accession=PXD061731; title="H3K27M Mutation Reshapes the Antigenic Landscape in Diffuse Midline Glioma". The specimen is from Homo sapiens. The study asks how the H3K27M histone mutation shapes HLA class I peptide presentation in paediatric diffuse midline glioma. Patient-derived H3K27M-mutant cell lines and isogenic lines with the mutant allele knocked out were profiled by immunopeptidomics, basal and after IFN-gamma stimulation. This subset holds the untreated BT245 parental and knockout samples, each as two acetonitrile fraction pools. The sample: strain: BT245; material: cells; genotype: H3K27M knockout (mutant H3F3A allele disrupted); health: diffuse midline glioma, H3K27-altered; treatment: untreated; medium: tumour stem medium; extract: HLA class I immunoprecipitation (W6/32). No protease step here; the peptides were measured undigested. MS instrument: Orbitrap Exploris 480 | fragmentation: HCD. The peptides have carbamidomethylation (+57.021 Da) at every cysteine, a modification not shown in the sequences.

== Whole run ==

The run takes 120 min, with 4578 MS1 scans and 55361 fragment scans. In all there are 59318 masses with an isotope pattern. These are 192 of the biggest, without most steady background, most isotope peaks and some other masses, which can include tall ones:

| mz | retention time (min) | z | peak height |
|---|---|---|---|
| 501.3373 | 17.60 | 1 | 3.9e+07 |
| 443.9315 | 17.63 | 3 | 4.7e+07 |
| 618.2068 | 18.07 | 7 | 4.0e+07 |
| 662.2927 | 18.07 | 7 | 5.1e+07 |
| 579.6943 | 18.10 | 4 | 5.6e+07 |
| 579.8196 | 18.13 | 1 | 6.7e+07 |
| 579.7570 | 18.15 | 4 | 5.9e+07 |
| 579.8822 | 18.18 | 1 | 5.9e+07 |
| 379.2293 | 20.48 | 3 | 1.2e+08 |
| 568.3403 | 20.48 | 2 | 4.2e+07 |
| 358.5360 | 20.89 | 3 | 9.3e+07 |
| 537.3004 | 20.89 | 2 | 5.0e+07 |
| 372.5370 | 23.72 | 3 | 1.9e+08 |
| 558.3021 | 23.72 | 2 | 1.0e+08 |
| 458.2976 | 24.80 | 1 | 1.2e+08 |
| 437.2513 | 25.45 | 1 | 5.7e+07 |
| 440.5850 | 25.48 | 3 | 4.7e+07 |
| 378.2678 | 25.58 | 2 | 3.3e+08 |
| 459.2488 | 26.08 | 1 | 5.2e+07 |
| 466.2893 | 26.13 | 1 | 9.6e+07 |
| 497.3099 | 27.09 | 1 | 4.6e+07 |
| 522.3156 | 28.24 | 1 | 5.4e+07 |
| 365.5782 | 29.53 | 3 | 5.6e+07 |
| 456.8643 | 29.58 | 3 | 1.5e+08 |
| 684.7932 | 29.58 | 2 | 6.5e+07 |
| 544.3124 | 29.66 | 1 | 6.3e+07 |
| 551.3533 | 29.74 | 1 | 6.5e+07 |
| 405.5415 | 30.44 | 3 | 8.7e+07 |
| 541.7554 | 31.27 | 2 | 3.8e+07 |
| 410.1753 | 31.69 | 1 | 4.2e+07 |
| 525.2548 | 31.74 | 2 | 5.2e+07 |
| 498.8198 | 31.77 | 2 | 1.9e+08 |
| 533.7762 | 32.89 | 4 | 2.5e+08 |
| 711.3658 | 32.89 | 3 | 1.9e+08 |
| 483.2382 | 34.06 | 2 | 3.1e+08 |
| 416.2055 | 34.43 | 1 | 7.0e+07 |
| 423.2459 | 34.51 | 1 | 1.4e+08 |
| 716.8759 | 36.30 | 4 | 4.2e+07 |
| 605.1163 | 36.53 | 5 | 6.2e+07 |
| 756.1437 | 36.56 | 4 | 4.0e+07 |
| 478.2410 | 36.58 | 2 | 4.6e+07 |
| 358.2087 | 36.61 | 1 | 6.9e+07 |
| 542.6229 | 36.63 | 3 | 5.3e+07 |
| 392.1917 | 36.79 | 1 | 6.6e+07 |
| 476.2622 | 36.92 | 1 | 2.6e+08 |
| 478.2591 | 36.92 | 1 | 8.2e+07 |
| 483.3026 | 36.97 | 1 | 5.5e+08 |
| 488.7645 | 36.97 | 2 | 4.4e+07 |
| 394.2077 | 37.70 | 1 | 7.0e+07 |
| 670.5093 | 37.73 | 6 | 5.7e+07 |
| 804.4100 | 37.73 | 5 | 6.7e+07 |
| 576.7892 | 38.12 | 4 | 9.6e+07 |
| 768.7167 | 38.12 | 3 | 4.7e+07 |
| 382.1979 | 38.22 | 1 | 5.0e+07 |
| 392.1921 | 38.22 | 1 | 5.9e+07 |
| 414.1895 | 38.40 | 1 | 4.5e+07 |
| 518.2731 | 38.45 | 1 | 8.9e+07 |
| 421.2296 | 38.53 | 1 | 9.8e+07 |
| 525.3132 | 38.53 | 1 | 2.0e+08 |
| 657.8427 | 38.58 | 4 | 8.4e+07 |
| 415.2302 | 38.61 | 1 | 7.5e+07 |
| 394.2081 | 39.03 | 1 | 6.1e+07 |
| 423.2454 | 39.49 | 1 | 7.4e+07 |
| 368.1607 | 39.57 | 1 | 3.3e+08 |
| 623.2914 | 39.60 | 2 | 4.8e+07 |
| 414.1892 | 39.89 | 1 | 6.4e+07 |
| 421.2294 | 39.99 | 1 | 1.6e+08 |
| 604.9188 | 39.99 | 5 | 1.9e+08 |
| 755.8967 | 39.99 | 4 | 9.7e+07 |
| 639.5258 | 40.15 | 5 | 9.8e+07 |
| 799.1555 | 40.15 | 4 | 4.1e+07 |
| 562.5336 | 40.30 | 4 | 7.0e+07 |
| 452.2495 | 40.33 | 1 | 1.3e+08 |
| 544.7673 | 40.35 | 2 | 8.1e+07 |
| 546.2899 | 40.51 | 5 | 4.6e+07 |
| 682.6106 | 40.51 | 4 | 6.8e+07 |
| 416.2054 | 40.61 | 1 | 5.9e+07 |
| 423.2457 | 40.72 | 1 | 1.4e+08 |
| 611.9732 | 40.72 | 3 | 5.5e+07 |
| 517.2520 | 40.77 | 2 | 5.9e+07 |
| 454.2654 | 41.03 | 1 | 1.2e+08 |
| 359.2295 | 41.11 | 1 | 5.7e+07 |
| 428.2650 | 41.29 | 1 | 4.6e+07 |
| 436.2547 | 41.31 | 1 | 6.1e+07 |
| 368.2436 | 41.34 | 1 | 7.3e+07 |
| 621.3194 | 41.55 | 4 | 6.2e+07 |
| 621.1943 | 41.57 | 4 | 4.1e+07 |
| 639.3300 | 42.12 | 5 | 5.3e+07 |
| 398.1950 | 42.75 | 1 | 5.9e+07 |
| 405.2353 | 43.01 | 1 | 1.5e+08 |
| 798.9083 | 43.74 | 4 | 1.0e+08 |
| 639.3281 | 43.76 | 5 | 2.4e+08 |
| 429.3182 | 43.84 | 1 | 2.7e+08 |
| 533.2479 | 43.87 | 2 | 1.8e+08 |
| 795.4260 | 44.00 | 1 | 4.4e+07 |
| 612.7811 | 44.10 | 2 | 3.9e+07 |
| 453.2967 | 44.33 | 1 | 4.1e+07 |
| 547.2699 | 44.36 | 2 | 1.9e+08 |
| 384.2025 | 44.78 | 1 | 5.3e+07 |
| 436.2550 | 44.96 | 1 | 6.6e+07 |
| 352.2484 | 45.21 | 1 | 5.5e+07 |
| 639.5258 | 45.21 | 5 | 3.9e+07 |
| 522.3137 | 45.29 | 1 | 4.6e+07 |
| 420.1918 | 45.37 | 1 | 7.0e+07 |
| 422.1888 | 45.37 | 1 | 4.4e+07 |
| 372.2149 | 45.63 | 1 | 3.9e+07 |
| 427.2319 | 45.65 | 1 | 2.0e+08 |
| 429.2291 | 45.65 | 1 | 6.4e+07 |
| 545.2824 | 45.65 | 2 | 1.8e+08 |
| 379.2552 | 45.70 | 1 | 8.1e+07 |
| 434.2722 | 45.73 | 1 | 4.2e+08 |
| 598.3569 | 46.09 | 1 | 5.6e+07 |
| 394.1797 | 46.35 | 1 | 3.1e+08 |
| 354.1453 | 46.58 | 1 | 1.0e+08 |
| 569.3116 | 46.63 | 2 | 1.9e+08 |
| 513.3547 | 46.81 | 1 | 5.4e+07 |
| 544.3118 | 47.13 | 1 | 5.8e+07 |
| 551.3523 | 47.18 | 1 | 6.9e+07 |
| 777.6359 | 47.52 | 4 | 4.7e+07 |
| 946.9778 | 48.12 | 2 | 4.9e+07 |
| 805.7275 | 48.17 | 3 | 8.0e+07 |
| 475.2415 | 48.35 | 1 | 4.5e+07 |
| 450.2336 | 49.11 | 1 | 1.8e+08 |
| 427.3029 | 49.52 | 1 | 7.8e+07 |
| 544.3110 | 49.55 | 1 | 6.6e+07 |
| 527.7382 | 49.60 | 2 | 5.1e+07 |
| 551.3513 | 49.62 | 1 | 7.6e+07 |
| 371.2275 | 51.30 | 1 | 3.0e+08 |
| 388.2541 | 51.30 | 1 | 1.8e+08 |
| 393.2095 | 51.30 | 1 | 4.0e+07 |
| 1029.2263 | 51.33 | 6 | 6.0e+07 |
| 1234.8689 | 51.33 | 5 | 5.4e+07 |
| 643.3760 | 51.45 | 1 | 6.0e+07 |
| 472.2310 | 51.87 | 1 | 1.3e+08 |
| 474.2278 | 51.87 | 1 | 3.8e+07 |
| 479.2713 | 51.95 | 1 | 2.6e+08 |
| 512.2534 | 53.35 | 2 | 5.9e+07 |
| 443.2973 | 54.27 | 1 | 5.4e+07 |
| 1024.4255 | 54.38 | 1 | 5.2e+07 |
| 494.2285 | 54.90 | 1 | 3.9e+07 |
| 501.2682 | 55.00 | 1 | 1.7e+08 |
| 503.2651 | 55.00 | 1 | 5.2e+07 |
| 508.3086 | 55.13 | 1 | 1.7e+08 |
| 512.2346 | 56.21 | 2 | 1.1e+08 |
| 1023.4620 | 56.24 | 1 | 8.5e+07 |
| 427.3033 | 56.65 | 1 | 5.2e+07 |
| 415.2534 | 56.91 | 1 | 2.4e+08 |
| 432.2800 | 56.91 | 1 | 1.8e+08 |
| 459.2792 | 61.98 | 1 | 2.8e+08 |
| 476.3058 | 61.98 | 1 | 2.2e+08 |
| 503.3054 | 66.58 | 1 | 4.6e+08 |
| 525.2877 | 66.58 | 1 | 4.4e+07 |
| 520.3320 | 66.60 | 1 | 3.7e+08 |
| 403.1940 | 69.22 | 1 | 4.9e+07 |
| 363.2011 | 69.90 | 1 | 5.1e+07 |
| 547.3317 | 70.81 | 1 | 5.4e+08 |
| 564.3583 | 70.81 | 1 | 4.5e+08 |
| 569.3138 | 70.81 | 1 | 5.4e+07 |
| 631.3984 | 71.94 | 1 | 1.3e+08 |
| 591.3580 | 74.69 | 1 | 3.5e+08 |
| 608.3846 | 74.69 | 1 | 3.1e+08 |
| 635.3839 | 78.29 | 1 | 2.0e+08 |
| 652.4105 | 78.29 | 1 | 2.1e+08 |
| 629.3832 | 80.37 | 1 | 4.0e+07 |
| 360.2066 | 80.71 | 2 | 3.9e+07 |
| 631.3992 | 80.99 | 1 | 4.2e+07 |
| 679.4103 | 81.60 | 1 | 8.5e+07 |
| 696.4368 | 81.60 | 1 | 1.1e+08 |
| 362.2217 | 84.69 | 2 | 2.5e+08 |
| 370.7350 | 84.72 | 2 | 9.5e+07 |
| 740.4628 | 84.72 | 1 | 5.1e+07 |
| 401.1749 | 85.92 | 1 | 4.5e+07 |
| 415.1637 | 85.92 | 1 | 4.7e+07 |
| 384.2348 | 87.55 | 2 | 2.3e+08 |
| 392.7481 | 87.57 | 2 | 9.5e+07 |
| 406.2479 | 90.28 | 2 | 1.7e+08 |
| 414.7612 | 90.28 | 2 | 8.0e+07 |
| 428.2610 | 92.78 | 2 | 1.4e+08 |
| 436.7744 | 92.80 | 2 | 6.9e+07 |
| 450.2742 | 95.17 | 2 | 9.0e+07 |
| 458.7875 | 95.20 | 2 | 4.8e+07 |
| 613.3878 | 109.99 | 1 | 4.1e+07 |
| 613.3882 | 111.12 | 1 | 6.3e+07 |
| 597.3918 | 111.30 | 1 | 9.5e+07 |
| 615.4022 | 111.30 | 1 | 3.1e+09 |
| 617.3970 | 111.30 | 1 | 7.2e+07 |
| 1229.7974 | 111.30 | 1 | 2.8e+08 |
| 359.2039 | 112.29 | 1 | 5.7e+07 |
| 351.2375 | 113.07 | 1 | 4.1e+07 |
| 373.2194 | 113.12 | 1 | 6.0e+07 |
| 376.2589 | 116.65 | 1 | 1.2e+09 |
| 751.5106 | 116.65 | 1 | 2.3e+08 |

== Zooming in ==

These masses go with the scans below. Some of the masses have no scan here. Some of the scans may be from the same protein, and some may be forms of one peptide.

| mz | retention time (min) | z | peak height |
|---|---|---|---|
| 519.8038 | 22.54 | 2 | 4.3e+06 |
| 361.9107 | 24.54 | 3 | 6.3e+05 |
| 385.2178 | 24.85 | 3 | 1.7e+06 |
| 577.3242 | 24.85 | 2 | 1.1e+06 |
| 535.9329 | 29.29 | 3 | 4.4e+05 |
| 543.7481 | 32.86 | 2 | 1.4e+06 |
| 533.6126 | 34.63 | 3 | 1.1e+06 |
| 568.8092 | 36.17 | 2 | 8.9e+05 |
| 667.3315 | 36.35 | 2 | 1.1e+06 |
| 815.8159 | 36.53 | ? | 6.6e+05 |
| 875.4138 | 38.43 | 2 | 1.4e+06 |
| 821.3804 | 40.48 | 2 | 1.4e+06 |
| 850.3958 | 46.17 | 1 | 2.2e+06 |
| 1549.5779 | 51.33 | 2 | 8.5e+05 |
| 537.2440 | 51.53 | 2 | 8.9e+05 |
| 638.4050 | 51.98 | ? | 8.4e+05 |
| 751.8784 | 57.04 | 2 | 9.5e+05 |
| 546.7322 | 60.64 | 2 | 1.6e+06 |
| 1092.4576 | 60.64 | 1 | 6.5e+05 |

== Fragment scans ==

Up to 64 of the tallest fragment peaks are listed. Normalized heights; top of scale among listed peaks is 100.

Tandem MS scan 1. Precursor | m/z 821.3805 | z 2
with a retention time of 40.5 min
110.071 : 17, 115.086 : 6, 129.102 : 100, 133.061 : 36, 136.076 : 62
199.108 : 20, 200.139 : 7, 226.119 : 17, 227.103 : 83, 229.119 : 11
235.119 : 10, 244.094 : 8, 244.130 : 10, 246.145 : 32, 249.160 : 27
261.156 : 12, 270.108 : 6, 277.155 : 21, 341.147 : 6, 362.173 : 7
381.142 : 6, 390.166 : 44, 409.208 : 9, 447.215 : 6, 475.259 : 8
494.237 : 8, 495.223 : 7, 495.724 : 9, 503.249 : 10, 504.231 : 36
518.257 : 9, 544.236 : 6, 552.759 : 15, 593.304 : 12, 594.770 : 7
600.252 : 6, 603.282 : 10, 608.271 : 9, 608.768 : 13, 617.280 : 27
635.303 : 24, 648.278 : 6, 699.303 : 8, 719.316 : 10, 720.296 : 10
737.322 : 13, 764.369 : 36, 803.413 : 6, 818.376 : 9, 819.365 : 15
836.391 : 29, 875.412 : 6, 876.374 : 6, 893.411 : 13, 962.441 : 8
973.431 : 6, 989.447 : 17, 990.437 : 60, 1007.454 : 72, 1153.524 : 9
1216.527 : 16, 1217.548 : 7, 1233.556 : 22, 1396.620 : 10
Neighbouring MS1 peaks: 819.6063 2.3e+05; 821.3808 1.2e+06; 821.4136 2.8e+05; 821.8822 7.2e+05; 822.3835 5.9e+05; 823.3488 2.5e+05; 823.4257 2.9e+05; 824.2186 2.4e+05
Fragment ions: 110.07 -> imm(H) | 133.06 -> y1 | 136.08 -> imm(Y) | 199.11 -> int(PE-CO) | 227.10 -> int(PE) | 229.12 -> y2-NH3 | 235.12 -> int(PH) | 244.09 -> b2 | 246.15 -> y2 | 249.16 -> int(YL-CO) | 277.16 -> int(YL) | 341.15 -> b3 | 390.17 -> int(PEY) | 409.21 -> y3 | 447.22 -> b9 2+ | 494.24 -> int(PHSTA) | 495.22 -> b10-H2O 2+ | 495.72 -> b10-NH3 2+ | 503.25 -> int(PEYL) | 504.23 -> b10 2+ | 552.76 -> b11 2+ | 593.30 -> int(PHSTAV) | 608.27 -> b12-H2O 2+ | 608.77 -> b12-NH3 2+ | 617.28 -> b12 2+ | 635.30 -> y5 | 648.28 -> b6-H2O | 719.32 -> b7-H2O | 720.30 -> b7-NH3 | 737.32 -> b7 | 818.38 -> b8-H2O | 819.37 -> b8-NH3 | 836.39 -> b8 | 893.41 -> b9 | 989.45 -> b10-H2O | 990.44 -> b10-NH3 | 1007.45 -> b10 | 1216.53 -> b12-NH3 | 1233.56 -> b12 | 1396.62 -> b13
Putative IDs: {"QDPHSTAVGNPEYLN": 0.99}
Protein: Epidermal growth factor receptor (EGFR, P00533)

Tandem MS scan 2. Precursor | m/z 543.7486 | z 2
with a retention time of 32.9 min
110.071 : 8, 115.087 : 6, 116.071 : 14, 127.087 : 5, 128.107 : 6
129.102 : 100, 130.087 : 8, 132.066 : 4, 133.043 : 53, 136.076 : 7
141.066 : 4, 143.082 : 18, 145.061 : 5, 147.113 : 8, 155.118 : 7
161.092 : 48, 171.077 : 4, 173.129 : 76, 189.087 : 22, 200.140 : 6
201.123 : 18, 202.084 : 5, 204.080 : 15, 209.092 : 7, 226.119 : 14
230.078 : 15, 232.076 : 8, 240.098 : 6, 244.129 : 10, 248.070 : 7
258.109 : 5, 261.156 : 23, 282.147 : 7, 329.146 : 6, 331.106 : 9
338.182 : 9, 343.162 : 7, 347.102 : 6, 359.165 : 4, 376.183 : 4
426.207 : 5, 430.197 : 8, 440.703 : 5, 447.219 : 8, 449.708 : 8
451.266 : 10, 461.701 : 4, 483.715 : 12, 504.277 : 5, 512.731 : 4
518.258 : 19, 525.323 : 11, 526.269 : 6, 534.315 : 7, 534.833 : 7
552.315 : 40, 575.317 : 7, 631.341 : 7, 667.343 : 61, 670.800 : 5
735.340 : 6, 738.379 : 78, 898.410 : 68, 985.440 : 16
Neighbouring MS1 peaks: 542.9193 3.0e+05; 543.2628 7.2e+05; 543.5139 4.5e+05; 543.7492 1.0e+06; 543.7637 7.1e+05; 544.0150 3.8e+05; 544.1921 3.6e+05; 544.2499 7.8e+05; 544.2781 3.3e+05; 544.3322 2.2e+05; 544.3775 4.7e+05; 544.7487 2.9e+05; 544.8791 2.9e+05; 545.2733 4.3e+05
Fragment ions: 133.04 -> imm(C(cam)) | 136.08 -> imm(Y) | 161.09 -> a2 | 171.08 -> b2-H2O | 189.09 -> b2 | 331.11 -> b3-H2O | 338.18 -> y2 | 347.10 -> int(CAD) | 440.70 -> y7-H2O 2+ | 449.71 -> y7 2+ | 451.27 -> y3 | 552.32 -> y4 | 667.34 -> y5 | 738.38 -> y6 | 898.41 -> y7 | 985.44 -> y8
Putative IDs: {"TSCADTLRY": 0.99}
Protein: E3 ubiquitin-protein ligase MGRN1 (MGRN1, O60291)

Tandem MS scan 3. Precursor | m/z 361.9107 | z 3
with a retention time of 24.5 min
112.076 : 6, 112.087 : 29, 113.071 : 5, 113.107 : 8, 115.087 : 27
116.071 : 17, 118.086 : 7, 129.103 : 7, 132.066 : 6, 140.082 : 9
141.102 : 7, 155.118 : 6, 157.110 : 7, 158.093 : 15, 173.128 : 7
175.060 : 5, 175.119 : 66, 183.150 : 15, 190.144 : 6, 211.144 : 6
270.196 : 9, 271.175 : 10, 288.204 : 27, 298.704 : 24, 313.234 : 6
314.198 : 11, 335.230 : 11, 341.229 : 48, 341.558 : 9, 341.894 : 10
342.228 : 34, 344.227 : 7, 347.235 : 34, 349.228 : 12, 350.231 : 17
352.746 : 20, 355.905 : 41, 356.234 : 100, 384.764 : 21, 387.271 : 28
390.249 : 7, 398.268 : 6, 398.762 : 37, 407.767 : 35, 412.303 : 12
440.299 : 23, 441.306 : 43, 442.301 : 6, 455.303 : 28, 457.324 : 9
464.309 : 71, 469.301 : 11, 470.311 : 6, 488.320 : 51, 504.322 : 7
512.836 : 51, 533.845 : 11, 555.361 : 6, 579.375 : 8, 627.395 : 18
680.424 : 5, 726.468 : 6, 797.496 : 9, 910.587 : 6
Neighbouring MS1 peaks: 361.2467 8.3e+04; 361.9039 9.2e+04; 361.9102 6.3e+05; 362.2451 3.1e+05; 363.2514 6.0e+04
Fragment ions: 112.09 -> imm(R-NH3) | 157.11 -> y1-H2O | 158.09 -> y1-NH3 | 175.12 -> y1 | 270.20 -> b2 | 271.18 -> y2-NH3 | 288.20 -> y2 | 298.70 -> b5 2+ | 313.23 -> a3 | 314.20 -> y5-NH3 2+ | 341.23 -> b3 | 349.23 -> b6 2+ | 355.91 -> prec-H2O 3+ | 356.23 -> prec-NH3 3+ | 387.27 -> y3 | 390.25 -> b7-NH3 2+ | 398.76 -> b7 2+ | 407.77 -> y7 2+ | 412.30 -> a4 | 440.30 -> b4 | 455.30 -> b8 2+ | 464.31 -> y8 2+ | 470.31 -> y4-H2O | 488.32 -> y4 | 579.38 -> b5-NH3 | 627.40 -> y5-NH3 | 680.42 -> b6-NH3 | 726.47 -> y6-NH3 | 797.50 -> y7-NH3 | 910.59 -> y8-NH3
Putative IDs: {"RLAVRTVIR": 0.99}
Protein: Large ribosomal subunit protein bL20m (MRPL20, Q9BYC9)

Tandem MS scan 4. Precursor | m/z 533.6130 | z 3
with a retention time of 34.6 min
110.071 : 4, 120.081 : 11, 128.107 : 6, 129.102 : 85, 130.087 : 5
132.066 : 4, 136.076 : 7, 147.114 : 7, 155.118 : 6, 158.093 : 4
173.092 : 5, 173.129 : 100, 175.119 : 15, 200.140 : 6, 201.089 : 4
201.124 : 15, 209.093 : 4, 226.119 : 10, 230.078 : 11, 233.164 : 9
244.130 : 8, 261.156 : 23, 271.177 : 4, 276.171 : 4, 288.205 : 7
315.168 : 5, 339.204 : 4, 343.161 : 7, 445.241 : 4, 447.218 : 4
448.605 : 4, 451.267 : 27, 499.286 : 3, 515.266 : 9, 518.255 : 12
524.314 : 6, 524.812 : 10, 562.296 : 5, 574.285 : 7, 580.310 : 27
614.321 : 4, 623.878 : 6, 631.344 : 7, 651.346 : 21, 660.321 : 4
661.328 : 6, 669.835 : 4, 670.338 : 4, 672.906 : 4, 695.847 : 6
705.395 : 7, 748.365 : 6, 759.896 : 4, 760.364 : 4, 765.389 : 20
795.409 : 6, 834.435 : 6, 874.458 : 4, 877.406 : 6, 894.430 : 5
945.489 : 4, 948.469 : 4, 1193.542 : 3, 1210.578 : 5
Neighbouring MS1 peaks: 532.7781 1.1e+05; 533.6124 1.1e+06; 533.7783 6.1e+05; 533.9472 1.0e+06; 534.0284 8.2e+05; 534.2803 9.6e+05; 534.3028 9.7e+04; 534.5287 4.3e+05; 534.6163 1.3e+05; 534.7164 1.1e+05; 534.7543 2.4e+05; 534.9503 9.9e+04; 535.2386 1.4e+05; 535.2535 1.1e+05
Fragment ions: 120.08 -> imm(F) | 136.08 -> imm(Y) | 158.09 -> y1-NH3 | 175.12 -> y1 | 233.16 -> a2 | 261.16 -> b2 | 271.18 -> y2-NH3 | 288.21 -> y2 | 451.27 -> y3 | 562.30 -> y4-H2O | 580.31 -> y4 | 651.35 -> y5 | 661.33 -> y12-NH3 2+ | 669.84 -> y12 2+ | 670.34 -> y12 2+ 13C | 705.40 -> b7 | 748.37 -> y6-NH3 | 765.39 -> y6 | 834.44 -> b8 | 877.41 -> y7-NH3 | 894.43 -> y7 | 948.47 -> b9 | 1193.54 -> y11-NH3 | 1210.58 -> y11
Putative IDs: {"IFKGSTAENAEYLR": 0.99}
Protein: Epidermal growth factor receptor (EGFR, P00533)

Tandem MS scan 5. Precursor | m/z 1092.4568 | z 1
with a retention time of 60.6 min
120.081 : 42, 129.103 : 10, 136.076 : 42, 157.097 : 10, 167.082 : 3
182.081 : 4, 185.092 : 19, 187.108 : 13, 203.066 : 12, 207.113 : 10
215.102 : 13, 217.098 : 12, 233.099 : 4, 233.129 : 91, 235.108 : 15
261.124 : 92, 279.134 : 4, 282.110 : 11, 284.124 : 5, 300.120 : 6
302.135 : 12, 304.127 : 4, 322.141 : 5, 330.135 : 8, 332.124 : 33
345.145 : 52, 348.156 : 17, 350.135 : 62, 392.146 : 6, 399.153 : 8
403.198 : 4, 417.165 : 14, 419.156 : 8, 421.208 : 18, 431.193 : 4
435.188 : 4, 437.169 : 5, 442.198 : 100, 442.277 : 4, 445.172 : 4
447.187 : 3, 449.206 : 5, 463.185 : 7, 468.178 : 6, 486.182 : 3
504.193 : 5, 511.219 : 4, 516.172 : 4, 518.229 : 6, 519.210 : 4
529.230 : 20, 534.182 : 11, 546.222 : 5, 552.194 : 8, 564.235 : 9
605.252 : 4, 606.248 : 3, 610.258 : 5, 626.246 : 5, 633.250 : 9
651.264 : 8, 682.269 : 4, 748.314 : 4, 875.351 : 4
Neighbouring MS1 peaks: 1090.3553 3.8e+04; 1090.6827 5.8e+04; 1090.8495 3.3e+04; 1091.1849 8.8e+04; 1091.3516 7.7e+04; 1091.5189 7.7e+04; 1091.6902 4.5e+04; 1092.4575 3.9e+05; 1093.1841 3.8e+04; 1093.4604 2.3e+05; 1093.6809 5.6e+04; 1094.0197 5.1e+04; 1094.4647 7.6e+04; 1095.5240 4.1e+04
Fragment ions: 120.08 -> imm(F) | 136.08 -> imm(Y) | 157.10 -> int(SP-CO) | 167.08 -> int(SP-H2O) | 182.08 -> y1 | 185.09 -> int(SP) | 187.11 -> int(DV-CO) | 203.07 -> int(SD) | 207.11 -> a2 | 215.10 -> int(DV) | 233.13 -> int(PY-CO) | 235.11 -> b2 | 261.12 -> int(PY) | 282.11 -> int(DSP-H2O) | 284.12 -> int(SDV-H2O) | 300.12 -> int(DSP) | 302.14 -> int(SDV) | 322.14 -> a3 | 345.15 -> y2 | 348.16 -> int(SPY) | 350.14 -> b3 | 417.17 -> int(SDVD) | 421.21 -> a4 | 431.19 -> b4-H2O | 442.20 -> y3 | 449.21 -> b4 | 463.19 -> int(DSPY) | 511.22 -> y4-H2O | 529.23 -> y4 | 546.22 -> b5-H2O | 564.24 -> b5 | 626.25 -> y5-H2O | 633.25 -> b6-H2O | 651.26 -> b6 | 748.31 -> b7
Putative IDs: {"FSDVDSPYY": 0.99}
Protein: Cell division cycle-associated protein 4 (CDCA4, Q9BXL8)

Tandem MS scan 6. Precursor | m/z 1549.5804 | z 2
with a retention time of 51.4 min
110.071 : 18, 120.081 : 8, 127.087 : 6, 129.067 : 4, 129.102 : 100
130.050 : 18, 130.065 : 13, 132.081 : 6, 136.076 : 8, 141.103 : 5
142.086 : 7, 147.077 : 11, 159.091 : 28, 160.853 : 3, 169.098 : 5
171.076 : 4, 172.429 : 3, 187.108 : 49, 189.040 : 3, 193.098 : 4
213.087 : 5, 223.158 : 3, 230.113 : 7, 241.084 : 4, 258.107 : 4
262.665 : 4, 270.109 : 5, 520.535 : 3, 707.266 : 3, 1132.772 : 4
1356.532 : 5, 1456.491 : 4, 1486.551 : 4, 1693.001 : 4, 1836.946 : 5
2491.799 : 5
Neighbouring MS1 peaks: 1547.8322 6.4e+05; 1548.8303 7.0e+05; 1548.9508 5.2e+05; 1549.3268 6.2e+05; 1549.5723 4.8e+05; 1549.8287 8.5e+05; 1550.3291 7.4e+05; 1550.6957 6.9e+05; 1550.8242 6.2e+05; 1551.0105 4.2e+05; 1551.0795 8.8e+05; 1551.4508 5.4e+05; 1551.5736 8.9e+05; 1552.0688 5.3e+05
Fragment ions: none
Putative IDs: unidentified

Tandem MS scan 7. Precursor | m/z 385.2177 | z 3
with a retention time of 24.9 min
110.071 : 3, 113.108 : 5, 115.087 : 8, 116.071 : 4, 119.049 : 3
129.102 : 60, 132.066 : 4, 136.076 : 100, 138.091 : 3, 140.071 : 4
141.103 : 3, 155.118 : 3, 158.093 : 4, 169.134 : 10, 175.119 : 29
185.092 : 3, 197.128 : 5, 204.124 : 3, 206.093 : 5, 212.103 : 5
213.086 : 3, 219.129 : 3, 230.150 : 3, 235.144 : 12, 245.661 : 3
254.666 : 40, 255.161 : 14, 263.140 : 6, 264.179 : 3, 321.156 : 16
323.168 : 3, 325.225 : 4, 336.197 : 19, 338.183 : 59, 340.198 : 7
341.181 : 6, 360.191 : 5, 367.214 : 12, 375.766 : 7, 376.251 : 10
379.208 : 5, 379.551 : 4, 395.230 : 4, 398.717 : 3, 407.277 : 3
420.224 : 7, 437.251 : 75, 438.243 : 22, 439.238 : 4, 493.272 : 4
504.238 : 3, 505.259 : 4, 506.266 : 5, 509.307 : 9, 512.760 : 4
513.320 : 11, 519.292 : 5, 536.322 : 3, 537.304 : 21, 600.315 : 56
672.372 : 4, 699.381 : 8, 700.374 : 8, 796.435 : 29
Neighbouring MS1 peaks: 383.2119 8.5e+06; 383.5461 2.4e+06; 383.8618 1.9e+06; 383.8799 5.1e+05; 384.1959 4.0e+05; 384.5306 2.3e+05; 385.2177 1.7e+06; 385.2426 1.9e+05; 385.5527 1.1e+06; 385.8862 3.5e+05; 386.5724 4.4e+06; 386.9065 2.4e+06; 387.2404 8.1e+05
Fragment ions: 136.08 -> imm(Y) | 158.09 -> y1-NH3 | 169.13 -> int(PV-CO) | 175.12 -> y1 | 197.13 -> int(PV) | 212.10 -> b2-H2O | 213.09 -> b2-NH3 | 219.13 -> y3 2+ | 230.15 -> int(TK) | 235.14 -> int(VY-CO) | 263.14 -> int(VY) | 321.16 -> y2-NH3 | 325.23 -> int(KPV) | 338.18 -> y2 | 340.20 -> b3-H2O | 341.18 -> b3-NH3 | 360.19 -> int(PVY) | 398.72 -> y6 2+ | 420.22 -> y3-NH3 | 437.25 -> y3 | 536.32 -> b5-H2O | 537.30 -> b5-NH3 | 600.32 -> y4 | 699.38 -> y5 | 796.44 -> y6
Putative IDs: {"QTKPVYVYR": 0.99}
Protein: Transcriptional regulator ATRX (ATRX, P46100)

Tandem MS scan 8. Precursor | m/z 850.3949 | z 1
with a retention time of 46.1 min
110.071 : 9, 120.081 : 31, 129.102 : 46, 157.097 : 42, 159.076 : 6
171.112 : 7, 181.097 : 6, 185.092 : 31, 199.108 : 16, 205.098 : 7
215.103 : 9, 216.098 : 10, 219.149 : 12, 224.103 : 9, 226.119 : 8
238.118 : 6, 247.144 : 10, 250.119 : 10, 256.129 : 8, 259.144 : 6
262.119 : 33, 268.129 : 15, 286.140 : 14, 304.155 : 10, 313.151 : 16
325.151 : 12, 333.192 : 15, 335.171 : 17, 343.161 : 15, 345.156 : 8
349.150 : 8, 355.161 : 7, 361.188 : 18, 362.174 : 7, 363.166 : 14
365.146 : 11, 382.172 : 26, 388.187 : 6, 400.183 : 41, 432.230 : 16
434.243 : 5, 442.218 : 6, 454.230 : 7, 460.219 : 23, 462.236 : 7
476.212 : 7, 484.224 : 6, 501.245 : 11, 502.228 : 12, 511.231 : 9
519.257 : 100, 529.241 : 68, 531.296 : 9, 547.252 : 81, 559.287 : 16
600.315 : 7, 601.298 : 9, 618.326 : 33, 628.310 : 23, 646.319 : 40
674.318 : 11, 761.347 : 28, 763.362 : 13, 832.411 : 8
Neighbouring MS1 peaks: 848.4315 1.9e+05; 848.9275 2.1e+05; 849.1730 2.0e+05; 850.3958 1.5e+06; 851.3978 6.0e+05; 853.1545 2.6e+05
Fragment ions: 120.08 -> imm(F) | 157.10 -> a2 | 159.08 -> int(TG) | 171.11 -> int(PT-CO) | 181.10 -> int(PT-H2O) | 185.09 -> b2 | 199.11 -> int(PT) | 205.10 -> int(GF) | 215.10 -> int(VD) | 216.10 -> int(TGG) | 219.15 -> int(FV-CO) | 238.12 -> int(PTG-H2O) | 247.14 -> int(FV) | 256.13 -> int(PTG) | 262.12 -> int(GGF) | 286.14 -> b3 | 313.15 -> int(PTGG) | 325.15 -> b4-H2O | 343.16 -> b4 | 361.19 -> int(GGFV) | 362.17 -> int(FVD) | 363.17 -> int(TGGF) | 382.17 -> b5-H2O | 400.18 -> b5 | 460.22 -> int(PTGGF) | 519.26 -> a6 | 529.24 -> b6-H2O | 547.25 -> b6 | 559.29 -> int(PTGGFV) | 618.33 -> a7 | 628.31 -> b7-H2O | 646.32 -> b7 | 761.35 -> b8 | 763.36 -> y8
Putative IDs: {"SPTGGFVDA": 0.99}
Protein: E1A-binding protein p400 (EP400, Q96L91)

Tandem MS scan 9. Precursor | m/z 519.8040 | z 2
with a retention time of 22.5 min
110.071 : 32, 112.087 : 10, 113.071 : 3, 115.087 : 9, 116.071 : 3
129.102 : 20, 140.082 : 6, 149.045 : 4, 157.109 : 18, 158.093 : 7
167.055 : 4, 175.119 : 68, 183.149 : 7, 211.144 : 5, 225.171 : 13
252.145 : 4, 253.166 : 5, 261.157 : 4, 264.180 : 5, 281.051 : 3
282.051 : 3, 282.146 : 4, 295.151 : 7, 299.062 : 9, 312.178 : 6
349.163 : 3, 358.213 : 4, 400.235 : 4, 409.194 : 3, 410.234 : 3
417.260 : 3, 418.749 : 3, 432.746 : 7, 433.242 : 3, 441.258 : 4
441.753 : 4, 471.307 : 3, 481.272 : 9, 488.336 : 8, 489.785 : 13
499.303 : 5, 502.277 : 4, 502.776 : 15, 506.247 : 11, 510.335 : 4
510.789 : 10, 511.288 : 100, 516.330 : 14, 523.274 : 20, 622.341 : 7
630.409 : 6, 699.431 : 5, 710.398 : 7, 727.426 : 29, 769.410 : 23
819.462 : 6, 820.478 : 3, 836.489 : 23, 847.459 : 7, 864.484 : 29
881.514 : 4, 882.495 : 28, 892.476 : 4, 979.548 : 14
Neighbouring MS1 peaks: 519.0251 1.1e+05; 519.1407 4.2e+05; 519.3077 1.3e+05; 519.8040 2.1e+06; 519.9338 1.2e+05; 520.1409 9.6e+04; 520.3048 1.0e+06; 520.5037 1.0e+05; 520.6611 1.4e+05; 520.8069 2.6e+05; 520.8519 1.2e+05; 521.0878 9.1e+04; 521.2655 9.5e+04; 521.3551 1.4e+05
Fragment ions: 110.07 -> imm(H) | 112.09 -> imm(R-NH3) | 157.11 -> y1-H2O | 158.09 -> y1-NH3 | 175.12 -> y1 | 253.17 -> b2-NH3 | 295.15 -> y2-NH3 | 312.18 -> y2 | 349.16 -> int(PNH) | 400.24 -> b3-NH3 | 409.19 -> y3-NH3 | 417.26 -> b3 | 432.75 -> b7 2+ | 433.24 -> y7-NH3 2+ | 441.75 -> y7 2+ | 488.34 -> a4 | 499.30 -> b4-NH3 | 506.25 -> y4-NH3 | 511.29 -> prec-NH3 2+ | 516.33 -> b4 | 523.27 -> y4 | 622.34 -> y5 | 699.43 -> a6 | 710.40 -> b6-NH3 | 727.43 -> b6 | 769.41 -> y6 | 836.49 -> a7 | 847.46 -> b7-NH3 | 864.48 -> b7 | 882.50 -> y7
Putative IDs: {"RLFVPNHR": 0.99}
Protein: Selenoprotein N (SELENON, Q9NZV5)

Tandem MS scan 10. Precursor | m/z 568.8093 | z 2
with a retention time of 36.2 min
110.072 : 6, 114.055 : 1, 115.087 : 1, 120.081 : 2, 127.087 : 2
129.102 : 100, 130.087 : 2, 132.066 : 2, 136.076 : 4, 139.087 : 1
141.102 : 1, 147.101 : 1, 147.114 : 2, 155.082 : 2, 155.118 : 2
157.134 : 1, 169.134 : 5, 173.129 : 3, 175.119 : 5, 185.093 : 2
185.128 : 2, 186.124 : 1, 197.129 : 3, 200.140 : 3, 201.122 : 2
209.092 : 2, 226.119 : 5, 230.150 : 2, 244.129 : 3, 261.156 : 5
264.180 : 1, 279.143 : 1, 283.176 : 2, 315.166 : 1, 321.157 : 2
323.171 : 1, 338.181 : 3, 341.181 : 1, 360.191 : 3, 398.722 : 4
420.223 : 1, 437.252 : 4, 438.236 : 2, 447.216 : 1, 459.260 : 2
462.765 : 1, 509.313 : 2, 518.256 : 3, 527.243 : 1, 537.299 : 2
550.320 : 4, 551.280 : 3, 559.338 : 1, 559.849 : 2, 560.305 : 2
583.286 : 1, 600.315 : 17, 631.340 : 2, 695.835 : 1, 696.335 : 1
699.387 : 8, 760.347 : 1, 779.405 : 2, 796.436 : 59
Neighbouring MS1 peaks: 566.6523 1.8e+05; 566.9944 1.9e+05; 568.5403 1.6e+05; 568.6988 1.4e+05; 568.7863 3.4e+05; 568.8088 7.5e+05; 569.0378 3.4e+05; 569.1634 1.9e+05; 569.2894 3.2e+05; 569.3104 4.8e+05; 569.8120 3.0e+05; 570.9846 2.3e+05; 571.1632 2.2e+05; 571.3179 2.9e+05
Relative to scan 7, this peptide measures about 17.03 Da lighter. Shared peaks include scan 7's y1, y2, y3, y4, y5, y6 and y6 2+.
Fragment ions: 136.08 -> imm(Y) | 175.12 -> y1 | 185.09 -> a2 | 321.16 -> y2-NH3 | 323.17 -> b3-H2O | 338.18 -> y2 | 341.18 -> b3 | 360.19 -> int(PVY) | 398.72 -> y6 2+ | 420.22 -> b4-H2O | 437.25 -> y3 | 438.24 -> b4 | 459.26 -> int(PVYV) | 462.77 -> y7 2+ | 509.31 -> a5 | 537.30 -> b5 | 583.29 -> y4-NH3 | 600.32 -> y4 | 699.39 -> y5 | 779.41 -> y6-NH3 | 796.44 -> y6
Putative IDs: {"[Gln->pyro-Glu]-QTKPVYVYR": 0.99}
Protein: Transcriptional regulator ATRX (ATRX, P46100)

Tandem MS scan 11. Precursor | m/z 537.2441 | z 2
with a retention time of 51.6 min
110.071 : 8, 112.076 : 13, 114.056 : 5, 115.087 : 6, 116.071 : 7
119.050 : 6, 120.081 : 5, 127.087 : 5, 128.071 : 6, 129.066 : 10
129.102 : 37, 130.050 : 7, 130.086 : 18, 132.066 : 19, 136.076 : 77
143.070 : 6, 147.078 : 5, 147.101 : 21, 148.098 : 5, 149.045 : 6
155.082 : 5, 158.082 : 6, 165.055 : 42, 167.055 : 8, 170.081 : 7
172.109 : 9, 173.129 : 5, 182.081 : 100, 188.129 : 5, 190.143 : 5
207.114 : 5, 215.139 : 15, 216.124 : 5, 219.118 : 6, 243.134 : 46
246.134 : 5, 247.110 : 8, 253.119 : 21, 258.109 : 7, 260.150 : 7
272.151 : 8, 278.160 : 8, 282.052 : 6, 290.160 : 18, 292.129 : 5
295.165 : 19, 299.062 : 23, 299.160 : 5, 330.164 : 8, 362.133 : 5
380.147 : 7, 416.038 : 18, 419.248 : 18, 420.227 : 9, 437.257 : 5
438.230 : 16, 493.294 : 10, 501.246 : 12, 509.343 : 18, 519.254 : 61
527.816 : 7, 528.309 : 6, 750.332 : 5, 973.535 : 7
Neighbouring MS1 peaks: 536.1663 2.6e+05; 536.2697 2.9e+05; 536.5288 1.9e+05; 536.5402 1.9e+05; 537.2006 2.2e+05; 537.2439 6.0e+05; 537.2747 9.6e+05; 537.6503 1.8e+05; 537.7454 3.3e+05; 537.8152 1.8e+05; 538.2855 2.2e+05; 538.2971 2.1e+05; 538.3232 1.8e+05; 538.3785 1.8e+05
Fragment ions: 136.08 -> imm(Y) | 182.08 -> y1 | 253.12 -> y2 | 258.11 -> int(AEG) | 330.16 -> int(SEL) | 362.13 -> b3-H2O | 380.15 -> b3 | 750.33 -> b7
Putative IDs: {"YSELAEGAAY": 0.90}
Protein: TANK-binding kinase 1-binding protein 1 (TBKBP1, A7MCY6)

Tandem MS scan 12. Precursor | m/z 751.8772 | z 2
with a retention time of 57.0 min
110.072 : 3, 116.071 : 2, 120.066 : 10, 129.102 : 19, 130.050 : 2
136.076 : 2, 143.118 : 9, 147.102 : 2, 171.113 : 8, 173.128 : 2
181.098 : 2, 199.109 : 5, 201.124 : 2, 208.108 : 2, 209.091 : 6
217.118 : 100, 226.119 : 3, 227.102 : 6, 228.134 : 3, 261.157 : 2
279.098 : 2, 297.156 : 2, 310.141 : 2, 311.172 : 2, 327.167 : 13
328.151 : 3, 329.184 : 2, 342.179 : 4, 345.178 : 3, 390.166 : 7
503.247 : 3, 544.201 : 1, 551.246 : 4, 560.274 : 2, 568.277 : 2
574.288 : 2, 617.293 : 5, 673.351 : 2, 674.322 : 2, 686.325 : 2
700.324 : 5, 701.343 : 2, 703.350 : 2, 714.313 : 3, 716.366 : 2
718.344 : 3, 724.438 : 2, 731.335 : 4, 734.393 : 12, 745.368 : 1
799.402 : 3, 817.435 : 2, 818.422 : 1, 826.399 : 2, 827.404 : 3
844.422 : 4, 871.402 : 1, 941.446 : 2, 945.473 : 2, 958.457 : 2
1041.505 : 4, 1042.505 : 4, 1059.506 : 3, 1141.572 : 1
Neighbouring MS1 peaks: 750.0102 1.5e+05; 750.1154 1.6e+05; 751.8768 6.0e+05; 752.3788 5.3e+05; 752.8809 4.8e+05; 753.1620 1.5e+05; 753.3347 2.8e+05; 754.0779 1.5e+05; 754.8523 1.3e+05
Fragment ions: 120.07 -> y1 | 136.08 -> imm(Y) | 143.12 -> a2 | 171.11 -> b2 | 173.13 -> int(TV-CO) | 199.11 -> y2-H2O | 201.12 -> int(TV) | 209.09 -> int(PE-H2O) | 217.12 -> y2 | 226.12 -> int(QP) | 227.10 -> int(PE) | 228.13 -> b3 | 311.17 -> int(LNT-H2O) | 327.17 -> y3-H2O | 328.15 -> y3-NH3 | 329.18 -> int(LNT) | 342.18 -> b4 | 345.18 -> y3 | 390.17 -> int(PEY) | 503.25 -> int(PEYL) | 551.25 -> b6-NH3 | 568.28 -> b6 | 617.29 -> int(PEYLN) | 714.31 -> b7-NH3 | 718.34 -> int(PEYLNT) | 731.34 -> b7 | 826.40 -> b8-H2O | 827.40 -> b8-NH3 | 844.42 -> b8 | 941.45 -> b9-NH3 | 958.46 -> b9 | 1041.51 -> b10-H2O | 1042.51 -> b10-H2O 13C | 1059.51 -> b10
Putative IDs: {"AVGNPEYLNTVQPT": 0.99}
Protein: Epidermal growth factor receptor (EGFR, P00533)

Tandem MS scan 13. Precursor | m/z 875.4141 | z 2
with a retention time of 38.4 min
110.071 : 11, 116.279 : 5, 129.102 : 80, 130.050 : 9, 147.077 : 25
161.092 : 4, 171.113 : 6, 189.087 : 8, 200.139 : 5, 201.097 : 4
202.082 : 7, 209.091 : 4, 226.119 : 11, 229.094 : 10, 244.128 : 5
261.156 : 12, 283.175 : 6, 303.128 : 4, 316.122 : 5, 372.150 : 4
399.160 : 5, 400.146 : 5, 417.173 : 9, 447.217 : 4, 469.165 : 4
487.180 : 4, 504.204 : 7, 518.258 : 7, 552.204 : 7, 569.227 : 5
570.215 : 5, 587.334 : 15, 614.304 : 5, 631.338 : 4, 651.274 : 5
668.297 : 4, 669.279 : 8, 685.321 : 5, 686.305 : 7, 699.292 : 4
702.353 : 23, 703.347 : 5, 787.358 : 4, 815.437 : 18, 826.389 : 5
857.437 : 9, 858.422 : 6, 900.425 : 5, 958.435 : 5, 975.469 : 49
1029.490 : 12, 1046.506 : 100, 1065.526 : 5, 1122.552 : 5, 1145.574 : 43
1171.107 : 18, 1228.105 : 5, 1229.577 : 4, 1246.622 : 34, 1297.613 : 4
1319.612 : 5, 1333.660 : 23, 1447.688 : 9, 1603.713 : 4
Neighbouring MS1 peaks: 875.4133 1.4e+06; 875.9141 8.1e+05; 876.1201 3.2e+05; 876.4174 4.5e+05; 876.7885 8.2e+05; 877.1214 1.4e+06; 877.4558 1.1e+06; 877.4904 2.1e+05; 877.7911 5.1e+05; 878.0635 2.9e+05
Fragment ions: 130.05 -> y1-NH3 | 147.08 -> y1 | 161.09 -> a2 | 171.11 -> int(VA) | 189.09 -> b2 | 201.10 -> int(NN-CO) | 202.08 -> int(SN) | 229.09 -> int(NN) | 303.13 -> b3 | 399.16 -> b4-H2O | 400.15 -> b4-NH3 | 417.17 -> b4 | 487.18 -> b5-NH3 | 504.20 -> b5 | 685.32 -> y6-NH3 | 686.31 -> b7-H2O | 702.35 -> y6 | 815.44 -> y7 | 958.44 -> y8-NH3 | 975.47 -> y8 | 1029.49 -> y9-NH3 | 1046.51 -> y9 | 1145.57 -> y10 | 1246.62 -> y11 | 1319.61 -> b12 | 1333.66 -> y12 | 1447.69 -> y13
Putative IDs: {"TSNNSTVACIDRNGLQ": 0.99}
Protein: Epidermal growth factor receptor (EGFR, P00533)

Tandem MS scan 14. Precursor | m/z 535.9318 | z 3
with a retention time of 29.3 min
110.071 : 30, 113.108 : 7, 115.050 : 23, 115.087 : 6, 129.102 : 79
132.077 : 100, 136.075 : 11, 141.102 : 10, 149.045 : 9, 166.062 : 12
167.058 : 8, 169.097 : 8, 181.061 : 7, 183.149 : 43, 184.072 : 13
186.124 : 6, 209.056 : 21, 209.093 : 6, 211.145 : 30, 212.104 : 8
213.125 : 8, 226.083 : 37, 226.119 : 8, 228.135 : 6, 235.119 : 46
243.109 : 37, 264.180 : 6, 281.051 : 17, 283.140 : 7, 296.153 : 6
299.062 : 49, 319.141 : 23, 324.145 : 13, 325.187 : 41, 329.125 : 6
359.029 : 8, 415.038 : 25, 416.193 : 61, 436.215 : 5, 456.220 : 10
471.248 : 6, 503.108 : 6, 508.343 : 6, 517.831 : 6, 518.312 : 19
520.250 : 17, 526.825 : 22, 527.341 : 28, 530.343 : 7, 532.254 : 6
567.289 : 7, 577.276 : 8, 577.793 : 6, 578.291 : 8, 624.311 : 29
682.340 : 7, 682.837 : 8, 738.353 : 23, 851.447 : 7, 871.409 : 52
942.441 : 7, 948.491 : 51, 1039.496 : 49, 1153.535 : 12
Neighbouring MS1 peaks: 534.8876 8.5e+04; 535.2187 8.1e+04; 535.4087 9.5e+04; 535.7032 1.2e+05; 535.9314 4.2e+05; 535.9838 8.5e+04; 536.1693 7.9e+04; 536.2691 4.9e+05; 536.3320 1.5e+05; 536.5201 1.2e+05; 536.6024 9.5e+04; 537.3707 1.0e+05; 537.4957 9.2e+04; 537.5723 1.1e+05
Fragment ions: 110.07 -> imm(H) | 136.08 -> imm(Y) | 226.08 -> b2-NH3 | 243.11 -> b2 | 283.14 -> int(NPA) | 319.14 -> y2 | 325.19 -> int(PLN) | 416.19 -> y3 | 436.22 -> y7 2+ | 456.22 -> int(PSRD) | 520.25 -> y9 2+ | 567.29 -> b5 | 577.28 -> y10 2+ | 624.31 -> int(PAPSRD) | 682.34 -> y12 2+ | 682.84 -> y12 2+ 13C | 871.41 -> y7 | 942.44 -> y8 | 1039.50 -> y9 | 1153.54 -> y10
Putative IDs: {"NQPLNPAPSRDPHY": 0.99}
Protein: Epidermal growth factor receptor (EGFR, P00533)

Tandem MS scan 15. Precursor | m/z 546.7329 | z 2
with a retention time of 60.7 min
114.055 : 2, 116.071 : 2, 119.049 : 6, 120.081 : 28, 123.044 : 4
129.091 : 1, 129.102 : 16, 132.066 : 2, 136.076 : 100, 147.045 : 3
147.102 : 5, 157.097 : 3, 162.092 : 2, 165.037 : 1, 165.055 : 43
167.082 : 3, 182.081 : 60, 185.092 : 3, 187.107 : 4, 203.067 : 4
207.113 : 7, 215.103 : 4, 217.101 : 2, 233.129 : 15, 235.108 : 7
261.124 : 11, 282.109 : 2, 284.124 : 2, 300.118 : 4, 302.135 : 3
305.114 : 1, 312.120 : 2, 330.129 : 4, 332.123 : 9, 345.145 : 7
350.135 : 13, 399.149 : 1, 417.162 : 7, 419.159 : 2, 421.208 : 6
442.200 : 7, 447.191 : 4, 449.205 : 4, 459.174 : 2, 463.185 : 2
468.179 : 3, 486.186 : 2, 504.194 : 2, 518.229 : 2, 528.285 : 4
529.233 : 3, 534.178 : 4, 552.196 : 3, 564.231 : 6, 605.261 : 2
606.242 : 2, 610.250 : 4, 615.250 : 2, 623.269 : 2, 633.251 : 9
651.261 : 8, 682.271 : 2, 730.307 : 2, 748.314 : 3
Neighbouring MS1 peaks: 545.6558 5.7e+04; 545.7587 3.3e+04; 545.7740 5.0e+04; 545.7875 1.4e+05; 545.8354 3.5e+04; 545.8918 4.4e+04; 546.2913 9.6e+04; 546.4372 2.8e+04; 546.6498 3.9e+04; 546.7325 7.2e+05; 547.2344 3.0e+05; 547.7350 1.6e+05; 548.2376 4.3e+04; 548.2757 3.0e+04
Same neutral mass as scan 5, in a different charge state and at about the same time. Shared peaks include scan 5's b4, b5, b6, b7, y1, y2, y3 and y4.
Fragment ions: 120.08 -> imm(F) | 136.08 -> imm(Y) | 157.10 -> int(SP-CO) | 167.08 -> int(SP-H2O) | 182.08 -> y1 | 185.09 -> int(SP) | 187.11 -> int(DV-CO) | 203.07 -> int(SD) | 207.11 -> a2 | 215.10 -> int(DV) | 217.10 -> b2-H2O | 233.13 -> int(PY-CO) | 235.11 -> b2 | 261.12 -> int(PY) | 282.11 -> int(DSP-H2O) | 284.12 -> int(SDV-H2O) | 300.12 -> int(DSP) | 302.14 -> int(SDV) | 330.13 -> int(DVD) | 332.12 -> b3-H2O | 345.15 -> y2 | 350.14 -> b3 | 417.16 -> int(SDVD) | 421.21 -> a4 | 442.20 -> y3 | 449.21 -> b4 | 463.19 -> int(DSPY) | 529.23 -> y4 | 564.23 -> b5 | 623.27 -> a6 | 633.25 -> b6-H2O | 651.26 -> b6 | 730.31 -> b7-H2O | 748.31 -> b7
Putative IDs: {"FSDVDSPYY": 0.99}
Protein: Cell division cycle-associated protein 4 (CDCA4, Q9BXL8)

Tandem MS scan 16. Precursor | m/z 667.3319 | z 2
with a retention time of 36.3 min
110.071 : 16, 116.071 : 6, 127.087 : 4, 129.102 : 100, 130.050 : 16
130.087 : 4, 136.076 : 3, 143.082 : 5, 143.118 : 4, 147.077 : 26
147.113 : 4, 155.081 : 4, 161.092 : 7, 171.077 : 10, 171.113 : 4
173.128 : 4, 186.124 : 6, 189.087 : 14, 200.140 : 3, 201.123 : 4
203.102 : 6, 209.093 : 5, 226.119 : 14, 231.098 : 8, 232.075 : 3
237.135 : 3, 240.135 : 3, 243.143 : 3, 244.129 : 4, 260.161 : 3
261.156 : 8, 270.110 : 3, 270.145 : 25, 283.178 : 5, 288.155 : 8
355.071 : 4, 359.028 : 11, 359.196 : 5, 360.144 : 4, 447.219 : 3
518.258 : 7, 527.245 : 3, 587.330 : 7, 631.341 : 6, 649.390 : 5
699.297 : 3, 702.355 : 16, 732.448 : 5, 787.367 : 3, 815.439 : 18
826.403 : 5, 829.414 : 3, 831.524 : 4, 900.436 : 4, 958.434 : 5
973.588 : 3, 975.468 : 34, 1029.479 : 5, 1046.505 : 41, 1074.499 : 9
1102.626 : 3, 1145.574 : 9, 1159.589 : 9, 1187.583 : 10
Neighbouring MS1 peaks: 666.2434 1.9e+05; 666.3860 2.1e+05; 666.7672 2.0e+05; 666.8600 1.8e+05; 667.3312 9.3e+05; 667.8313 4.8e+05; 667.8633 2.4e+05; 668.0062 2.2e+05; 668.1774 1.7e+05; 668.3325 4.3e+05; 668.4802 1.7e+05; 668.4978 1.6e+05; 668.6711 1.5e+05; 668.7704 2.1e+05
Compared with scan 13, this peptide measures about 416.16 Da lighter. Recurring here: scan 13's y1, y6, y7, y8, y9 and y10.
Fragment ions: 130.05 -> y1-NH3 | 143.12 -> int(VA-CO) | 147.08 -> y1 | 161.09 -> a2 | 171.08 -> b2-H2O | 171.11 -> int(VA) | 173.13 -> int(TV-CO) | 189.09 -> b2 | 201.12 -> int(TV) | 232.08 -> int(AC) | 260.16 -> y2 | 270.15 -> b3-H2O | 288.16 -> b3 | 359.20 -> b4 | 587.33 -> y5 | 702.36 -> y6 | 815.44 -> y7 | 958.43 -> y8-NH3 | 975.47 -> y8 | 1029.48 -> y9-NH3 | 1046.51 -> y9 | 1074.50 -> b10 | 1145.57 -> y10 | 1159.59 -> a11 | 1187.58 -> b11
Putative IDs: {"STVACIDRNGLQ": 0.99}
Protein: Epidermal growth factor receptor (EGFR, P00533)

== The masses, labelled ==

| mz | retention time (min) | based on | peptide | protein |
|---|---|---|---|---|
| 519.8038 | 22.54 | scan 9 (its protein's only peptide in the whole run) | RLFVPNHR | SELENON (rests on one peptide) |
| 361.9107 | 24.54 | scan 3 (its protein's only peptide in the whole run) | RLAVRTVIR | MRPL20 (rests on one peptide) |
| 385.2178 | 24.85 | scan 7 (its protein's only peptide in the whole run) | QTKPVYVYR | ATRX (rests on one peptide) |
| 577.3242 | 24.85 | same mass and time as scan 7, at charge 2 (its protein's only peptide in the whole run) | QTKPVYVYR | ATRX (rests on one peptide) |
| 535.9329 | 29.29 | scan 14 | NQPLNPAPSRDPHY | EGFR |
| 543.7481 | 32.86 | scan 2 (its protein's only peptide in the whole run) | TSCADTLRY | MGRN1 (rests on one peptide) |
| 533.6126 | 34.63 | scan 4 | IFKGSTAENAEYLR | EGFR |
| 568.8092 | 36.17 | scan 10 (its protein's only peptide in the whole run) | [Gln->pyro-Glu]-QTKPVYVYR | ATRX (rests on one peptide) |
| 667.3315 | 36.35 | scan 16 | STVACIDRNGLQ | EGFR |
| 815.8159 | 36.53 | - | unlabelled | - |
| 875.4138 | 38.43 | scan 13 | TSNNSTVACIDRNGLQ | EGFR |
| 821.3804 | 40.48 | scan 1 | QDPHSTAVGNPEYLN | EGFR |
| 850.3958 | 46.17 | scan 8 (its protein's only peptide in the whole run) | SPTGGFVDA | EP400 (rests on one peptide) |
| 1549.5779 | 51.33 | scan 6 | unlabelled | - |
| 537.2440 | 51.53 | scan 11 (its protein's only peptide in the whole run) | YSELAEGAAY | TBKBP1 (rests on one peptide) |
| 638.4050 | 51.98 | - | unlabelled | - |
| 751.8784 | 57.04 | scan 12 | AVGNPEYLNTVQPT | EGFR |
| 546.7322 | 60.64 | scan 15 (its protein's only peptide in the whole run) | FSDVDSPYY | CDCA4 (rests on one peptide) |
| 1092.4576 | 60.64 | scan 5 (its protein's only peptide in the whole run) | FSDVDSPYY | CDCA4 (rests on one peptide) |

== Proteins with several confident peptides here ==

- Scans 1, 4, 12, 13, 14 and 16: 6 peptides of Epidermal growth factor receptor (EGFR, P00533). These scans cover residues 1041-1056, 1112-1145 and 1186-1199 of its 1210 residues.